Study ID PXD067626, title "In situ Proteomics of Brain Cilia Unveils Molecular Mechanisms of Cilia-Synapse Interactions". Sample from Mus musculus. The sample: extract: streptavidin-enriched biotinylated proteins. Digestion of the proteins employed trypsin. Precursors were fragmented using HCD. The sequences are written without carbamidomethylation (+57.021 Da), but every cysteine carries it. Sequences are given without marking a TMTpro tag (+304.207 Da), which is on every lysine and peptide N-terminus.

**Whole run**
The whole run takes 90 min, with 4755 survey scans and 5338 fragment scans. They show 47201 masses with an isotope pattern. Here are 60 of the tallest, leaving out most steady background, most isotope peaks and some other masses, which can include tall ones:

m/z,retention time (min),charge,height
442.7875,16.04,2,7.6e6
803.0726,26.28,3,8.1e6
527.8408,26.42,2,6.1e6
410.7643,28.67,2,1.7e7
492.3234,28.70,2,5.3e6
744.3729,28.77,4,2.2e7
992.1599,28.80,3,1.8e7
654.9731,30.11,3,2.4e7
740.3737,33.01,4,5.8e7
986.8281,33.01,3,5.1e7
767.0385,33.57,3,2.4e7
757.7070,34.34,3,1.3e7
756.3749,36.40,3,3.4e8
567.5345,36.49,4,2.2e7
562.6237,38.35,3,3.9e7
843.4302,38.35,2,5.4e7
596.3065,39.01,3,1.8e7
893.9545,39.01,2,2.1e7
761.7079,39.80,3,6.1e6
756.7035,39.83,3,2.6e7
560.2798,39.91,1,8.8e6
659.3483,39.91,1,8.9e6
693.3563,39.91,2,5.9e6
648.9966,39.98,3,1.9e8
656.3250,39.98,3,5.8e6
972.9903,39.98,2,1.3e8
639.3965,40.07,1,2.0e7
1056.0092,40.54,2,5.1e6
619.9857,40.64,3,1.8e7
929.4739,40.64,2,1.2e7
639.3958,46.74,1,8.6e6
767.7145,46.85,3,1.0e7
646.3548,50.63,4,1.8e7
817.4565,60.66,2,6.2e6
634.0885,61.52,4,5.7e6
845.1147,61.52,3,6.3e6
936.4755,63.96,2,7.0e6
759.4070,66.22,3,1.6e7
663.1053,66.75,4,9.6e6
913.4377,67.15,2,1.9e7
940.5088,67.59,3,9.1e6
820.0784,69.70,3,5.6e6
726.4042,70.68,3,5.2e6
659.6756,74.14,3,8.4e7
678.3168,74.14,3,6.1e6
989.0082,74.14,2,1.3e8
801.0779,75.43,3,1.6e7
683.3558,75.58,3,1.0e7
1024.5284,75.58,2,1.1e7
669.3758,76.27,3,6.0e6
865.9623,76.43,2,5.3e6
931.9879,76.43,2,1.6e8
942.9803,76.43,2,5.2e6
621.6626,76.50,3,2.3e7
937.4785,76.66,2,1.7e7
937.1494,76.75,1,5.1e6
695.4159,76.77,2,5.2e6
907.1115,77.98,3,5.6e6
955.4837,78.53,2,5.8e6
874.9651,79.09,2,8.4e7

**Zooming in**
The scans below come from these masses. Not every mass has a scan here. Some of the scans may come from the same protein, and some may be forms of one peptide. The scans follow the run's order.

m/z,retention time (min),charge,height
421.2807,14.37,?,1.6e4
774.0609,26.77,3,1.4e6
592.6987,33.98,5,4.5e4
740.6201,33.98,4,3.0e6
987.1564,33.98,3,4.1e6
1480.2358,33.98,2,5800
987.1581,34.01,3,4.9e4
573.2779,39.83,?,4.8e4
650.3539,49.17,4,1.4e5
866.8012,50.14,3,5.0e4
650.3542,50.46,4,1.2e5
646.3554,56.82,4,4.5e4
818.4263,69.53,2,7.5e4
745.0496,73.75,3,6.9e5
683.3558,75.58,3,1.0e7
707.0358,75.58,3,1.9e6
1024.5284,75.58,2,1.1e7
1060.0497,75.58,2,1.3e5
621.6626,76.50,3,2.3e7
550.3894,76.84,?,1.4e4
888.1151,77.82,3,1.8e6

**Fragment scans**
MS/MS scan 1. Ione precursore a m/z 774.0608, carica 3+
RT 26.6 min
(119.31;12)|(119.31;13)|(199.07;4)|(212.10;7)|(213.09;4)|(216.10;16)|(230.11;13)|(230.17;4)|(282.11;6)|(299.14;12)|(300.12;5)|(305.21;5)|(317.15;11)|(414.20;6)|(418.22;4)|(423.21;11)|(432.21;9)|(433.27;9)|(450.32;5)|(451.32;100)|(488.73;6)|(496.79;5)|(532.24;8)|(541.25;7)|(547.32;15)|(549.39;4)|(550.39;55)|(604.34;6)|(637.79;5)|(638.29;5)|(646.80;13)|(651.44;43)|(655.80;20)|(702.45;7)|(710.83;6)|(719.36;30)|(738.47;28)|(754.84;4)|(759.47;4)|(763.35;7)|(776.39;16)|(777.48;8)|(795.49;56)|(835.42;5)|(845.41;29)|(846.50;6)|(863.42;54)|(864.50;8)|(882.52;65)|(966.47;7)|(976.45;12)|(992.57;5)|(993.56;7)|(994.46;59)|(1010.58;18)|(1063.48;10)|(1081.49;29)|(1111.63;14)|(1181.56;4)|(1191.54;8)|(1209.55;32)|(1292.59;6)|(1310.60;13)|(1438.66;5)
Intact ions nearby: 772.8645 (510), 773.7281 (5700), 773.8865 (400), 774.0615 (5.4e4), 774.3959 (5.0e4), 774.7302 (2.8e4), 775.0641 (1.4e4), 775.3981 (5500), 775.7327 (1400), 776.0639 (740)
Fragment matches: 451.32 y1 | 550.39 y2 | 651.44 y3 | 738.47 y4 | 795.49 y5 | 882.52 y6 | 1010.58 y7 | 1111.63 y8 | 433.27 b2 | 547.32 b3 | 604.34 b4 | 719.36 b5 | 776.39 b6 | 863.42 b7 | 994.46 b8 | 1081.49 b9 | 1209.55 b10 | 1310.60 b11 | 1438.66 b12 | 777.48 y5-H2O | 992.57 y7-H2O | 993.56 y7-NH3 | 496.79 y7-H2O++ | 845.41 b7-H2O | 976.45 b8-H2O | 1063.48 b9-H2O | 1191.54 b10-H2O | 1292.59 b11-H2O | 835.42 a7 | 966.47 a8 | 1181.56 a10 | 212.10 internal-QT-H2O | 216.10 internal-SQ | 230.11 internal-QT | 299.14 internal-SQT-H2O | 317.15 internal-SQT | 305.21 tag ion
Candidate: GANGDGSMSQTQSGSTVK (prob. 0.99)
Protein: Protease 1 (P15636, Achromobacter lyticus), a common contaminant

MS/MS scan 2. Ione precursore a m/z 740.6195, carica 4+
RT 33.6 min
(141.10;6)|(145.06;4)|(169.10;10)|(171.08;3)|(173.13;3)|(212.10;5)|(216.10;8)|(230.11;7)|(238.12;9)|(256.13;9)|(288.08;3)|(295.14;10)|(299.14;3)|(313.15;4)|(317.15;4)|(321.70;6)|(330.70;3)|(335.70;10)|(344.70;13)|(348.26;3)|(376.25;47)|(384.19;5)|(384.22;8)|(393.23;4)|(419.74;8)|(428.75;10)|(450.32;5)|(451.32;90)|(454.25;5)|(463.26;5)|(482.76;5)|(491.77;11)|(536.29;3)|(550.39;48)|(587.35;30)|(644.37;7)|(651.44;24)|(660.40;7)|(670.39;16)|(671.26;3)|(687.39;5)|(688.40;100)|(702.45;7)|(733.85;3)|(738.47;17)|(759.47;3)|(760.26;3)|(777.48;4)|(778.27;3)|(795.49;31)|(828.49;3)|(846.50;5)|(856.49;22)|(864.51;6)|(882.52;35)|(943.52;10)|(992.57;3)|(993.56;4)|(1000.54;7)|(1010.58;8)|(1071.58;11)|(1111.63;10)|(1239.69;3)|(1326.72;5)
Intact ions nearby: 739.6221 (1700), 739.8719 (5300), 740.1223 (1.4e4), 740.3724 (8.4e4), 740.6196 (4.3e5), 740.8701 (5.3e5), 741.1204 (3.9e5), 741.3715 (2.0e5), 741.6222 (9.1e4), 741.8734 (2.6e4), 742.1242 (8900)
Relative to scan 1, the neutral mass is about 639.29 Da heavier. The peaks in common include scan 1's y1, y2, y3, y4, y5, y6, y7 and y8.
Fragment matches: 451.32 y1 | 550.39 y2 | 651.44 y3 | 738.47 y4 | 795.49 y5 | 882.52 y6 | 1010.58 y7 | 1111.63 y8 | 1239.69 y9 | 1326.72 y10 | 376.25 b1 | 587.35 b3 | 688.40 b4 | 856.49 b6 | 943.52 b7 | 1000.54 b8 | 1071.58 b9 | 777.48 y5-H2O | 864.51 y6-H2O | 992.57 y7-H2O | 993.56 y7-NH3 | 670.39 b4-H2O | 348.26 a1 | 660.40 a4 | 828.49 a6 | 141.10 internal-PA-CO | 145.06 internal-SG | 169.10 internal-PA | 212.10 internal-PN | 216.10 internal-NT | 230.11 internal-QT | 238.12 internal-PAS-H2O | 256.13 internal-PAS | 288.08 internal-N[Deamidated]GD | 295.14 internal-PNT-H2O | 299.14 internal-SQT-H2O | 313.15 internal-PNT | 317.15 internal-SQT | 384.19 internal-NTPA
Candidate: APNTPASGAN[Deamidated]GDGSMSQTQSGSTVK (prob. 0.90)
Protein: Protease 1 (P15636, Achromobacter lyticus), a common contaminant

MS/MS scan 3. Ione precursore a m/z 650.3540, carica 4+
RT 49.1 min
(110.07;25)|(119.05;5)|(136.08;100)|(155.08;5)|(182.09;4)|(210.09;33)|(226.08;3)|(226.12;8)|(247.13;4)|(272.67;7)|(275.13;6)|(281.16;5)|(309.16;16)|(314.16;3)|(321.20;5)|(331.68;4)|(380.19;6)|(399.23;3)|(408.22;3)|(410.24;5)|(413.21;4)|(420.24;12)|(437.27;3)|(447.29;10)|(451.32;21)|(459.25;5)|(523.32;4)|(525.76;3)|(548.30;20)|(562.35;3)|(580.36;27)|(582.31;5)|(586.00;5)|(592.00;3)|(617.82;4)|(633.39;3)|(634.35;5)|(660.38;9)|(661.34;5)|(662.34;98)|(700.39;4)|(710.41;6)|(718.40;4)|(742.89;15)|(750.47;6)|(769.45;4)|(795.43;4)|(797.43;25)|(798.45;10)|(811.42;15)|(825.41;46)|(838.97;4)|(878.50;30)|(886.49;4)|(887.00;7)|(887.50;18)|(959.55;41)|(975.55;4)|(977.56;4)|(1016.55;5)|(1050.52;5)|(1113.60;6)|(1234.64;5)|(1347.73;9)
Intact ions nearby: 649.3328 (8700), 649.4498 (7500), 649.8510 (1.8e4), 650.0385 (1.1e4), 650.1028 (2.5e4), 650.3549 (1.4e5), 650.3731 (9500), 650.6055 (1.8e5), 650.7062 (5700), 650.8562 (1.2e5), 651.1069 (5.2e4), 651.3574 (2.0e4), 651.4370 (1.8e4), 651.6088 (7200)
Fragment matches: 451.32 y1 | 580.36 y2 | 750.47 y4 | 977.56 y6 | 718.40 y10++ | 838.97 y13++ | 887.50 y14++ | 592.00 y14+++ | 420.24 b1 | 548.30 b2 | 662.34 b3 | 825.41 b4 | 1050.52 b7 | 1234.64 b9 | 1347.73 b10 | 742.89 b11++ | 811.42 b12++ | 562.35 y2-H2O | 633.39 y3-H2O | 959.55 y6-H2O | 878.50 y14-H2O++ | 634.35 a3 | 155.08 internal-PG | 226.12 internal-PGA | 247.13 internal-HH-CO | 275.13 internal-HH | 410.24 internal-PGAIA | 459.25 internal-AIHH | 523.32 internal-PGAIAI | 110.07 Imm-H | 136.08 Imm-Y
Candidate: DQNYPGAIAIHHP[Oxidation]NVAEK (prob. 0.70); or other (prob. 0.30)
Protein: Protease 1 (P15636, Achromobacter lyticus), a common contaminant, if the peptide is right

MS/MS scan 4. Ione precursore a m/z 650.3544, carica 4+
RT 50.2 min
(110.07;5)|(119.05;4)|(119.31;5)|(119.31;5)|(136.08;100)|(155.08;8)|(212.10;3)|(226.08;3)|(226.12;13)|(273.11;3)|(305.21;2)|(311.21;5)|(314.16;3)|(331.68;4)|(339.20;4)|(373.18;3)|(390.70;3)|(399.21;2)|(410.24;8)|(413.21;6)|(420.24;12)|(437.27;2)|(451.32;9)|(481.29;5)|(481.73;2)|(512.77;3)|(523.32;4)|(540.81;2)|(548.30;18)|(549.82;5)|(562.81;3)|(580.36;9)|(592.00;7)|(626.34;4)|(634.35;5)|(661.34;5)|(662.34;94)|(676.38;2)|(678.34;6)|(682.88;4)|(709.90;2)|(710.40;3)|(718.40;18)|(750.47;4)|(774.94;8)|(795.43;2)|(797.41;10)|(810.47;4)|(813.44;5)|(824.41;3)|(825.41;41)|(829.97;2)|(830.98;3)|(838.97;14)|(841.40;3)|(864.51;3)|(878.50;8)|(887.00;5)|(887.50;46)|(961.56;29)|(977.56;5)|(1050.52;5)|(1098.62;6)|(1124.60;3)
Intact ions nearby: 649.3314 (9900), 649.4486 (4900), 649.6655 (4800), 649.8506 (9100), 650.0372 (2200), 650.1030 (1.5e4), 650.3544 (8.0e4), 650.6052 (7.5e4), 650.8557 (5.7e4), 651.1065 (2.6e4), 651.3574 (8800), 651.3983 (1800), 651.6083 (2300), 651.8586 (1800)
Fragment matches: 451.32 y1 | 580.36 y2 | 750.47 y4 | 864.51 y5 | 961.56 y6 | 481.29 y6++ | 1098.62 y7 | 549.82 y7++ | 626.34 y8++ | 682.88 y9++ | 718.40 y10++ | 774.94 y11++ | 810.47 y12++ | 838.97 y13++ | 887.50 y14++ | 592.00 y14+++ | 420.24 b1 | 548.30 b2 | 662.34 b3 | 825.41 b4 | 1050.52 b7 | 540.81 y7-H2O++ | 709.90 y10-NH3++ | 829.97 y13-H2O++ | 878.50 y14-H2O++ | 634.35 a3 | 797.41 a4 | 155.08 internal-PG | 212.10 internal-PN | 226.12 internal-PGA | 339.20 internal-PGAI | 410.24 internal-PGAIA | 523.32 internal-PGAIAI | 110.07 Imm-H | 136.08 Imm-Y | 305.21 tag ion
Candidate: DQNYPGAIAIH[Oxidation]HPNVAEK (prob. 0.75); or other (prob. 0.25)
Protein: Protease 1 (P15636, Achromobacter lyticus), a common contaminant, if the peptide is right

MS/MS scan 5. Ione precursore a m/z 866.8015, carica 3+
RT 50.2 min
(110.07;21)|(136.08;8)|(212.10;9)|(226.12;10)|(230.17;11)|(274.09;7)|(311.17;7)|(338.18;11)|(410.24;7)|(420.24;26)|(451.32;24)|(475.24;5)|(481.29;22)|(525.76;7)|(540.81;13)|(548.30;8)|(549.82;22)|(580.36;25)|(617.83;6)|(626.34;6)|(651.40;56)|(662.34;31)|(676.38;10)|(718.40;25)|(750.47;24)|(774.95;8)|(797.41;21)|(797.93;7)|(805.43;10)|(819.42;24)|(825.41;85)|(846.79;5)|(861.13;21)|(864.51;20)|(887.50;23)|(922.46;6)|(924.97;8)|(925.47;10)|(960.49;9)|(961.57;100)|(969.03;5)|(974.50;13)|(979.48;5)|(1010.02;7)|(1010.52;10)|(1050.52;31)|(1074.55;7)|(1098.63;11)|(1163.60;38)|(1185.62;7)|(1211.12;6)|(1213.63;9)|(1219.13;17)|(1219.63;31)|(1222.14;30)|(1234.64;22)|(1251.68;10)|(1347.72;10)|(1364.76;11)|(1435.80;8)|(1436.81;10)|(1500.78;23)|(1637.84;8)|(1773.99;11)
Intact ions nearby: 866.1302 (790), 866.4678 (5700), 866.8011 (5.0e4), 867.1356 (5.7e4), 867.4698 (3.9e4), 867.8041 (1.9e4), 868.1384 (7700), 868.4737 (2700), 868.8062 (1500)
Fragment matches: 451.32 y1 | 580.36 y2 | 651.40 y3 | 750.47 y4 | 864.51 y5 | 961.57 y6 | 481.29 y6++ | 1098.63 y7 | 549.82 y7++ | 1251.68 y8 | 626.34 y8++ | 1364.76 y9 | 1435.80 y10 | 718.40 y10++ | 774.95 y11++ | 1773.99 y14 | 887.50 y14++ | 969.03 y15++ | 420.24 b1 | 548.30 b2 | 662.34 b3 | 825.41 b4 | 922.46 b5 | 979.48 b6 | 1050.52 b7 | 1163.60 b8 | 1234.64 b9 | 1347.72 b10 | 1500.78 b11 | 1637.84 b12 | 819.42 b12++ | 924.97 b14++ | 974.50 b15++ | 1010.02 b16++ | 1074.55 b17++ | 540.81 y7-H2O++ | 617.83 y8-NH3++ | 797.41 a4 | 861.13 p-NH3+++ | 212.10 internal-PN | 226.12 internal-PGA | 311.17 internal-PNV | 338.18 internal-AIH[Oxidation] | 410.24 internal-PGAIA | 475.24 internal-AIH[Oxidation]H | 110.07 Imm-H | 136.08 Imm-Y | 925.47 b14++ iso1 | 1010.52 b16++ iso1 | 1436.81 y10 iso1
Candidate: DQNYPGAIAIH[Oxidation]HPNVAEK (prob. 0.90)
Protein: Protease 1 (P15636, Achromobacter lyticus), a common contaminant

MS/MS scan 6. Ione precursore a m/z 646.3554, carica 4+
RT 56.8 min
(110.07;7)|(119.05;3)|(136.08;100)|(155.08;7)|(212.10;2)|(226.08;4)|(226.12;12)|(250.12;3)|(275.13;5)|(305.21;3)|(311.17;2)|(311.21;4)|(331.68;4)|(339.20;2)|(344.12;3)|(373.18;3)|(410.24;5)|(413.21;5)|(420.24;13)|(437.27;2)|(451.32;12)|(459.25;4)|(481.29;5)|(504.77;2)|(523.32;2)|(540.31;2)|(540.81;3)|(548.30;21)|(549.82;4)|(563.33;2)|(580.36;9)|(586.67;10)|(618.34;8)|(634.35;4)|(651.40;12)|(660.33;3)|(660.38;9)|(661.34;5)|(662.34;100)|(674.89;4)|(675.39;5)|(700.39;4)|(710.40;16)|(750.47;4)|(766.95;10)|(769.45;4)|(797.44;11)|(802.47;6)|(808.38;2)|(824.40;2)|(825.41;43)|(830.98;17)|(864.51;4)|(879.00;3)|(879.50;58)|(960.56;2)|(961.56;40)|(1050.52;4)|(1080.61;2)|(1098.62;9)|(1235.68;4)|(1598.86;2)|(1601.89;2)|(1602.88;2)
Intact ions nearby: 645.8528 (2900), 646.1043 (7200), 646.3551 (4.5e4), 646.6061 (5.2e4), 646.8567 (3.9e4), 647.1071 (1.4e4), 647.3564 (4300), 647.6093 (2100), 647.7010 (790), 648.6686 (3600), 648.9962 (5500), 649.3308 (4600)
Compared with scan 5, the neutral mass is about 15.99 Da lighter. Recurring here: that scan's y2, y3, y4, y5, y6, y6++, y7 and y7++. Shifted by that mass, divided by the ion's charge: that scan's y8 to 1235.68, y8++ to 618.34, y10++ to 710.40, y11++ to 766.95, y14++ to 879.50.
Fragment matches: 451.32 y1 | 580.36 y2 | 651.40 y3 | 750.47 y4 | 864.51 y5 | 961.56 y6 | 481.29 y6++ | 1098.62 y7 | 549.82 y7++ | 1235.68 y8 | 618.34 y8++ | 674.89 y9++ | 710.40 y10++ | 766.95 y11++ | 802.47 y12++ | 830.98 y13++ | 879.50 y14++ | 586.67 y14+++ | 420.24 b1 | 548.30 b2 | 662.34 b3 | 825.41 b4 | 1050.52 b7 | 563.33 y2-NH3 | 1080.61 y7-H2O | 540.81 y7-H2O++ | 808.38 b4-NH3 | 634.35 a3 | 155.08 internal-PG | 212.10 internal-PN | 226.12 internal-PGA | 275.13 internal-HH | 311.17 internal-PNV | 339.20 internal-PGAI | 410.24 internal-PGAIA | 459.25 internal-AIHH | 523.32 internal-PGAIAI | 110.07 Imm-H | 136.08 Imm-Y | 305.21 tag ion | 675.39 y9++ iso1
Candidate: DQNYPGAIAIHHPNVAEK (prob. 0.99)
Protein: Protease 1 (P15636, Achromobacter lyticus), a common contaminant

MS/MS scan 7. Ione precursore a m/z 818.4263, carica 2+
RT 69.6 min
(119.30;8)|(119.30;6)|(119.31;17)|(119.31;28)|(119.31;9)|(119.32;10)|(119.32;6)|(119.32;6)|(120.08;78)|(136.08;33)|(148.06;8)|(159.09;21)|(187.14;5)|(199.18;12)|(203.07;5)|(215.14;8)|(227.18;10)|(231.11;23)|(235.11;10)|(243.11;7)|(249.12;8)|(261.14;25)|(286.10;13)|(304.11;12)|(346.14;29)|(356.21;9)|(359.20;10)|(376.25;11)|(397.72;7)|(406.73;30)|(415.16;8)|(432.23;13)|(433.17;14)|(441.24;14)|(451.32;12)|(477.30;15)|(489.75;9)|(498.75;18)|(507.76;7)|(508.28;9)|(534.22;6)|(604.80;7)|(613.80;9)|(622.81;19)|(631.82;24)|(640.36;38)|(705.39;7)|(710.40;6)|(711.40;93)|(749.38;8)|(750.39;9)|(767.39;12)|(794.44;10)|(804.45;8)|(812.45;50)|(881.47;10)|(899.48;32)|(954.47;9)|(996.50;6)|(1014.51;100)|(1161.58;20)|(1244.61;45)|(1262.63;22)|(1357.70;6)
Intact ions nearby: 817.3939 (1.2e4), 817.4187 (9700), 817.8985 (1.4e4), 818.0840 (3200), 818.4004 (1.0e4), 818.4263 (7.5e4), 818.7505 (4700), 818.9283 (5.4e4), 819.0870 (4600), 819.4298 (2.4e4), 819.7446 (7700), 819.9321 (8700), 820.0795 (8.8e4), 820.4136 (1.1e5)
Fragment matches: 148.06 y1 | 261.14 y2 | 996.50 y9 | 376.25 b1 | 477.30 b2 | 640.36 b3 | 711.40 b4 | 812.45 b5 | 899.48 b6 | 1014.51 b7 | 1161.58 b8 | 1262.63 b9 | 794.44 b5-H2O | 881.47 b6-H2O | 1244.61 b9-H2O | 1357.70 b10-H2O | 187.14 internal-TL-CO | 199.18 internal-LL-CO | 203.07 internal-SD | 215.14 internal-TL | 227.18 internal-LL | 231.11 internal-FT-H2O | 235.11 internal-YA | 249.12 internal-FT | 286.10 internal-TSD-H2O | 304.11 internal-TSD | 120.08 Imm-F | 136.08 Imm-Y
Candidate: ATYATSDFTLLE (prob. 0.99)
Protein: Protease 1 (P15636, Achromobacter lyticus), a common contaminant

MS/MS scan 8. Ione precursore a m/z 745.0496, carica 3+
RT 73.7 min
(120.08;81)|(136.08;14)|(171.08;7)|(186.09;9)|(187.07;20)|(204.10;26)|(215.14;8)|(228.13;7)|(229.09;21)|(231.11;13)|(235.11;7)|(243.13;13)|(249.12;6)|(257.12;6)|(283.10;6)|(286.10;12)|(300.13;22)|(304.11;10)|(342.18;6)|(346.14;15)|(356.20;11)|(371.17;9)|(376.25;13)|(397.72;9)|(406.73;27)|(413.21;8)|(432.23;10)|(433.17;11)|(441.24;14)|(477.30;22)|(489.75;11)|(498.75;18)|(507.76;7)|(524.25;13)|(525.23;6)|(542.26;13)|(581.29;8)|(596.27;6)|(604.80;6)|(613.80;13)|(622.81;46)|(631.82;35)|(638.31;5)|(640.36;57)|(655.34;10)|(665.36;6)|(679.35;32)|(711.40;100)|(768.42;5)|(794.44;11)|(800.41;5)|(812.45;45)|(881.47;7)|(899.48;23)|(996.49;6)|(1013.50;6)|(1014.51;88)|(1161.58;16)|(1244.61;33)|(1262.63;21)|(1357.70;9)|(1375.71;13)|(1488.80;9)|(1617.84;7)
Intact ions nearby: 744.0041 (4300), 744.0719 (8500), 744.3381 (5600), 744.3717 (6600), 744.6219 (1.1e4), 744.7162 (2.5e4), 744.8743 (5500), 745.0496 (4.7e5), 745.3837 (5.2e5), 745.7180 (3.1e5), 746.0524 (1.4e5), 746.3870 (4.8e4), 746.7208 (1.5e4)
Compared with scan 7, this peptide measures about 597.29 Da heavier. Recurring here: scan 7's b2, b3, b4, b5, b6, b7, b8 and b9.
Fragment matches: 204.10 y2 | 376.25 b1 | 477.30 b2 | 640.36 b3 | 711.40 b4 | 812.45 b5 | 899.48 b6 | 1014.51 b7 | 1161.58 b8 | 1262.63 b9 | 1375.71 b10 | 1488.80 b11 | 1617.84 b12 | 186.09 y2-H2O | 187.07 y2-NH3 | 257.12 y3-H2O | 371.17 y4-H2O | 794.44 b5-H2O | 881.47 b6-H2O | 996.49 b7-H2O | 1244.61 b9-H2O | 1357.70 b10-H2O | 215.14 internal-TL | 228.13 internal-LN | 229.09 internal-NN | 231.11 internal-FT-H2O | 235.11 internal-YA | 243.13 internal-LE | 249.12 internal-FT | 286.10 internal-TSD-H2O | 300.13 internal-NNA | 304.11 internal-TSD | 342.18 internal-LNN | 413.21 internal-LNNA | 120.08 Imm-F | 136.08 Imm-Y
Candidate: ATYATSDFTLLELNNAAN (prob. 0.99)
Protein: Protease 1 (P15636, Achromobacter lyticus), a common contaminant

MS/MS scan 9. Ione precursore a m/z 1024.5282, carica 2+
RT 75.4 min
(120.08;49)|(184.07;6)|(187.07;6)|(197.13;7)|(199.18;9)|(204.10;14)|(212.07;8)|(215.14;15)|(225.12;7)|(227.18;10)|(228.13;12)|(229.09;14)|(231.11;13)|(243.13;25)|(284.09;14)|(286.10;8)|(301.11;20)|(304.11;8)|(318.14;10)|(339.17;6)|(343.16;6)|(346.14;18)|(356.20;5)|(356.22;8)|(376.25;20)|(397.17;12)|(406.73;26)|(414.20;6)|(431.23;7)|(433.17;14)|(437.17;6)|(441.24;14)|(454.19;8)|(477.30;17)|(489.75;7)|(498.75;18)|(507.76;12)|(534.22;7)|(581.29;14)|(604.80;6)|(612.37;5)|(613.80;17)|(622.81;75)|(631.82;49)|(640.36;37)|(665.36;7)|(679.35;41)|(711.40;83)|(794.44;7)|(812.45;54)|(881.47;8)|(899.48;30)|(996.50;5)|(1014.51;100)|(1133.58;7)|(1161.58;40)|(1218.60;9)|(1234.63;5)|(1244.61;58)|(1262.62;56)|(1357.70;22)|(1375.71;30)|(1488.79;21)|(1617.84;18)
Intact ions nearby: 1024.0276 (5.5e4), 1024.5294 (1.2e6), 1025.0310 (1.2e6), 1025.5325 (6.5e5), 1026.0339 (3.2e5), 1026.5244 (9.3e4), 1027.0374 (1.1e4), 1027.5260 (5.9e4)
Against scan 8, this peptide measures about 185.09 Da lighter. Recurring here: scan 8's b5, b6, b7, b8, b9, b10, b11 and b12.
Fragment matches: 204.10 y2 | 318.14 y3 | 431.23 y4 | 376.25 b1 | 477.30 b2 | 640.36 b3 | 711.40 b4 | 812.45 b5 | 899.48 b6 | 1014.51 b7 | 1161.58 b8 | 1262.62 b9 | 1375.71 b10 | 1488.79 b11 | 1617.84 b12 | 187.07 y2-NH3 | 301.11 y3-NH3 | 414.20 y4-NH3 | 1218.60 y11-H2O | 794.44 b5-H2O | 881.47 b6-H2O | 996.50 b7-H2O | 1244.61 b9-H2O | 1357.70 b10-H2O | 612.37 a3 | 1133.58 a8 | 1234.63 a9 | 197.13 internal-TL-H2O | 199.18 internal-LL-CO | 215.14 internal-TL | 225.12 internal-LE-H2O | 227.18 internal-LL | 228.13 internal-LN | 229.09 internal-NN | 243.13 internal-LE | 286.10 internal-TSD-H2O | 304.11 internal-TSD | 356.22 internal-LLE | 120.08 Imm-F
Candidate: ATYATSDFTLLELNNA (prob. 0.99)
Protein: Protease 1 (P15636, Achromobacter lyticus), a common contaminant

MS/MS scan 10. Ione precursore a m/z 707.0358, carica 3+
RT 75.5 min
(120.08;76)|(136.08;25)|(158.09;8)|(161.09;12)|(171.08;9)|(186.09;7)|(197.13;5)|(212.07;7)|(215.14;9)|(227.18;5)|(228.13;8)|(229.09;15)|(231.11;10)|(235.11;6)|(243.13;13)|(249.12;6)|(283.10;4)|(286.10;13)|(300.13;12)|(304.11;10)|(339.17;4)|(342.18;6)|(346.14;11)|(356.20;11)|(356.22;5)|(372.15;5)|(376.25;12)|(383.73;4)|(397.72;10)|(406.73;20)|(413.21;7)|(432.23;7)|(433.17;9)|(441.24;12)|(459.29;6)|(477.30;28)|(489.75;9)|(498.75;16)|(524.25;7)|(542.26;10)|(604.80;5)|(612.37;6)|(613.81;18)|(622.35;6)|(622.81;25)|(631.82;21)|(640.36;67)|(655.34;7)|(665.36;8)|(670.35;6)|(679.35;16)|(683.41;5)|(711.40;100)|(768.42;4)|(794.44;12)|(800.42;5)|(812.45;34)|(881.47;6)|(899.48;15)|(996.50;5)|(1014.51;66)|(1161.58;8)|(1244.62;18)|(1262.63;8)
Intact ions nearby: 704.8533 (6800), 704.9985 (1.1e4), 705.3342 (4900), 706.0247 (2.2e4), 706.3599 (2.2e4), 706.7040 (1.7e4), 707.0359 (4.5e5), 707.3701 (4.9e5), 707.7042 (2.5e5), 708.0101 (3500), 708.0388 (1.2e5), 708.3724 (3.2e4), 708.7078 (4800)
Relative to scan 9, this peptide measures about 71.04 Da heavier. The two peak together, so the shorter may have broken off the longer in the ion source. Recurring here: that scan's b2, b3, b4, b5, b6, b7, b8 and b9.
Fragment matches: 161.09 y2 | 376.25 b1 | 477.30 b2 | 640.36 b3 | 711.40 b4 | 812.45 b5 | 899.48 b6 | 1014.51 b7 | 1161.58 b8 | 1262.63 b9 | 372.15 y4-NH3 | 459.29 b2-H2O | 622.35 b3-H2O | 794.44 b5-H2O | 881.47 b6-H2O | 996.50 b7-H2O | 1244.62 b9-H2O | 612.37 a3 | 683.41 a4 | 158.09 internal-NA-CO | 186.09 internal-NA | 197.13 internal-TL-H2O | 215.14 internal-TL | 227.18 internal-LL | 228.13 internal-LN | 229.09 internal-NN | 231.11 internal-FT-H2O | 235.11 internal-YA | 243.13 internal-LE | 249.12 internal-FT | 286.10 internal-TSD-H2O | 300.13 internal-NNA | 304.11 internal-TSD | 342.18 internal-LNN | 356.22 internal-LLE | 413.21 internal-LNNA | 120.08 Imm-F | 136.08 Imm-Y
Candidate: ATYATSDFTLLELNNAA (prob. 0.99)
Protein: Protease 1 (P15636, Achromobacter lyticus), a common contaminant

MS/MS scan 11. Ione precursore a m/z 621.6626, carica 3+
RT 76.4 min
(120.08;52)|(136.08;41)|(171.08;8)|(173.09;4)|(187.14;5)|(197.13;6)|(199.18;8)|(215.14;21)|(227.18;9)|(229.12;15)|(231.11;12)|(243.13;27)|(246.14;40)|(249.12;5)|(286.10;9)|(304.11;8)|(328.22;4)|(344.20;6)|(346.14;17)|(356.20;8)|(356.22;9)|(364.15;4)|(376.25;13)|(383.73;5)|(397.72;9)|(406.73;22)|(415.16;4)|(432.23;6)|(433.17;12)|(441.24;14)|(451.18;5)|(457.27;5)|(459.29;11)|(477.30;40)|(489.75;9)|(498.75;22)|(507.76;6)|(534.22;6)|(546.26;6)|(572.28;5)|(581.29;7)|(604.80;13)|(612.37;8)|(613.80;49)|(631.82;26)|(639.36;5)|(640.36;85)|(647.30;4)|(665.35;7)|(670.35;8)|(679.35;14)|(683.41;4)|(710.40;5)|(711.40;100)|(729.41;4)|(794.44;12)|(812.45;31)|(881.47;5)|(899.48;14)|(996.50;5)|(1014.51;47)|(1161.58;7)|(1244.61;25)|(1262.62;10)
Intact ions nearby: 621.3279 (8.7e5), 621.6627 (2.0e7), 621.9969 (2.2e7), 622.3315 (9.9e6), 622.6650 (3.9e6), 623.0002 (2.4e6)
Relative to scan 9, the neutral mass is about 185.08 Da lighter. The peaks in common include that scan's b2, b3, b4, b5, b6, b7, b8 and b9. Moved by the same mass: scan 9's y4 to 246.14 (y2 here).
Fragment matches: 246.14 y2 | 376.25 b1 | 477.30 b2 | 640.36 b3 | 711.40 b4 | 812.45 b5 | 899.48 b6 | 1014.51 b7 | 1161.58 b8 | 1262.62 b9 | 229.12 y2-NH3 | 459.29 b2-H2O | 794.44 b5-H2O | 881.47 b6-H2O | 996.50 b7-H2O | 1244.61 b9-H2O | 612.37 a3 | 683.41 a4 | 173.09 internal-AT | 187.14 internal-TL-CO | 197.13 internal-TL-H2O | 199.18 internal-LL-CO | 215.14 internal-TL | 227.18 internal-LL | 231.11 internal-FT-H2O | 243.13 internal-LE | 249.12 internal-FT | 286.10 internal-TSD-H2O | 304.11 internal-TSD | 328.22 internal-TLL | 346.14 internal-DFT-H2O | 356.22 internal-LLE | 364.15 internal-DFT | 451.18 internal-TSDF | 457.27 internal-TLLE | 120.08 Imm-F | 136.08 Imm-Y
Candidate: ATYATSDFTLLELN (prob. 0.99)
Protein: Protease 1 (P15636, Achromobacter lyticus), a common contaminant

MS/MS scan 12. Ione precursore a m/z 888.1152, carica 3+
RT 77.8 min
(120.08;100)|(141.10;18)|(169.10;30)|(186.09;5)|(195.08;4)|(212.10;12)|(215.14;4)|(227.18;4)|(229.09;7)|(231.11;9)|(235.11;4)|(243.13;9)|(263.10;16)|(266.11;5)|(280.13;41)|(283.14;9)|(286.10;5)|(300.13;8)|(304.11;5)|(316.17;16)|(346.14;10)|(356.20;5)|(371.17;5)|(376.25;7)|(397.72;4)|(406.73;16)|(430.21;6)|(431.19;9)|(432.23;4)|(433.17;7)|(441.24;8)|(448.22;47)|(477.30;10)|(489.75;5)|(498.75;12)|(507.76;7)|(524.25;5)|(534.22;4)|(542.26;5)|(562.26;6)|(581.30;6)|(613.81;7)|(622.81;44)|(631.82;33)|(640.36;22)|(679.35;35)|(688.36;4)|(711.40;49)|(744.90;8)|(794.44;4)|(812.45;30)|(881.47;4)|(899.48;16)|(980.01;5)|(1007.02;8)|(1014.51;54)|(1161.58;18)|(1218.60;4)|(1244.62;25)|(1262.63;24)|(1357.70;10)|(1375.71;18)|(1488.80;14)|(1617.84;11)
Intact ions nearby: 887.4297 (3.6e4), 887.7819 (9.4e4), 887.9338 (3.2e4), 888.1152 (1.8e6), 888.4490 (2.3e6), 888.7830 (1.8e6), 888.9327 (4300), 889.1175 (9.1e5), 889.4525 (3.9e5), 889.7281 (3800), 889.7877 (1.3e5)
Compared with scan 8, the neutral mass is about 429.20 Da heavier. Shared peaks include scan 8's b5, b6, b7, b8, b9, b10, b11 and b12.
Fragment matches: 280.13 y2 | 448.22 y4 | 562.26 y5 | 376.25 b1 | 477.30 b2 | 640.36 b3 | 711.40 b4 | 812.45 b5 | 899.48 b6 | 1014.51 b7 | 1161.58 b8 | 1262.63 b9 | 1375.71 b10 | 1488.80 b11 | 1617.84 b12 | 263.10 y2-NH3 | 430.21 y4-H2O | 431.19 y4-NH3 | 794.44 b5-H2O | 881.47 b6-H2O | 1244.62 b9-H2O | 1357.70 b10-H2O | 141.10 internal-PA-CO | 169.10 internal-PA | 186.09 internal-NA | 212.10 internal-NP | 215.14 internal-TL | 227.18 internal-LL | 229.09 internal-NN | 235.11 internal-YA | 243.13 internal-LE | 283.14 internal-ANP | 286.10 internal-TSD-H2O | 300.13 internal-NNA | 304.11 internal-TSD | 316.17 internal-PAF | 371.17 internal-NNAA | 120.08 Imm-F
Candidate: ATYATSDFTLLELNNAANPAFN (prob. 0.99)
Protein: Protease 1 (P15636, Achromobacter lyticus), a common contaminant

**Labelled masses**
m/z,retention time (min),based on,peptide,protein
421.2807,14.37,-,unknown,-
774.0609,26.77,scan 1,GANGDGSMSQTQSGSTVK,"Protease 1 (P15636) of Achromobacter lyticus, a contaminant"
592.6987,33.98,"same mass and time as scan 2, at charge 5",APNTPASGAN[Deamidated]GDGSMSQTQSGSTVK,"Protease 1 (P15636) of Achromobacter lyticus, a contaminant"
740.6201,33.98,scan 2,APNTPASGAN[Deamidated]GDGSMSQTQSGSTVK,"Protease 1 (P15636) of Achromobacter lyticus, a contaminant"
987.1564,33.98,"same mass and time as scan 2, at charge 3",APNTPASGAN[Deamidated]GDGSMSQTQSGSTVK,"Protease 1 (P15636) of Achromobacter lyticus, a contaminant"
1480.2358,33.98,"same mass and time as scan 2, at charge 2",APNTPASGAN[Deamidated]GDGSMSQTQSGSTVK,"Protease 1 (P15636) of Achromobacter lyticus, a contaminant"
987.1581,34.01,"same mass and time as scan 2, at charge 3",APNTPASGAN[Deamidated]GDGSMSQTQSGSTVK,"Protease 1 (P15636) of Achromobacter lyticus, a contaminant"
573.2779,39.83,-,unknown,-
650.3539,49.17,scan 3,DQNYPGAIAIHHP[Oxidation]NVAEK (uncertain),"Protease 1 (P15636) of Achromobacter lyticus, a contaminant, if the peptide is right"
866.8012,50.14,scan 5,DQNYPGAIAIH[Oxidation]HPNVAEK,"Protease 1 (P15636) of Achromobacter lyticus, a contaminant"
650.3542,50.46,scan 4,DQNYPGAIAIH[Oxidation]HPNVAEK (uncertain),"Protease 1 (P15636) of Achromobacter lyticus, a contaminant, if the peptide is right"
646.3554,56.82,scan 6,DQNYPGAIAIHHPNVAEK,"Protease 1 (P15636) of Achromobacter lyticus, a contaminant"
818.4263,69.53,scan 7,ATYATSDFTLLE,"Protease 1 (P15636) of Achromobacter lyticus, a contaminant"
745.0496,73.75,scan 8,ATYATSDFTLLELNNAAN,"Protease 1 (P15636) of Achromobacter lyticus, a contaminant"
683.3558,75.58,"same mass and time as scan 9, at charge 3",ATYATSDFTLLELNNA,"Protease 1 (P15636) of Achromobacter lyticus, a contaminant"
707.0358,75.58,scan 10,ATYATSDFTLLELNNAA,"Protease 1 (P15636) of Achromobacter lyticus, a contaminant"
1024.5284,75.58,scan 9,ATYATSDFTLLELNNA,"Protease 1 (P15636) of Achromobacter lyticus, a contaminant"
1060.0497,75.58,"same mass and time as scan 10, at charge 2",ATYATSDFTLLELNNAA,"Protease 1 (P15636) of Achromobacter lyticus, a contaminant"
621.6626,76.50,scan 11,ATYATSDFTLLELN,"Protease 1 (P15636) of Achromobacter lyticus, a contaminant"
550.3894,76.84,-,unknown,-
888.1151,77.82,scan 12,ATYATSDFTLLELNNAANPAFN,"Protease 1 (P15636) of Achromobacter lyticus, a contaminant"

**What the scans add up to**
- Scans 1, 2, 5, 6, 7, 8, 9, 10, 11 and 12: 9 peptides of Protease 1 (P15636, Achromobacter lyticus), a common contaminant. These scans cover residues 287-333 and 343-360 of its 653 residues. Scans 3 and 4 may belong here too.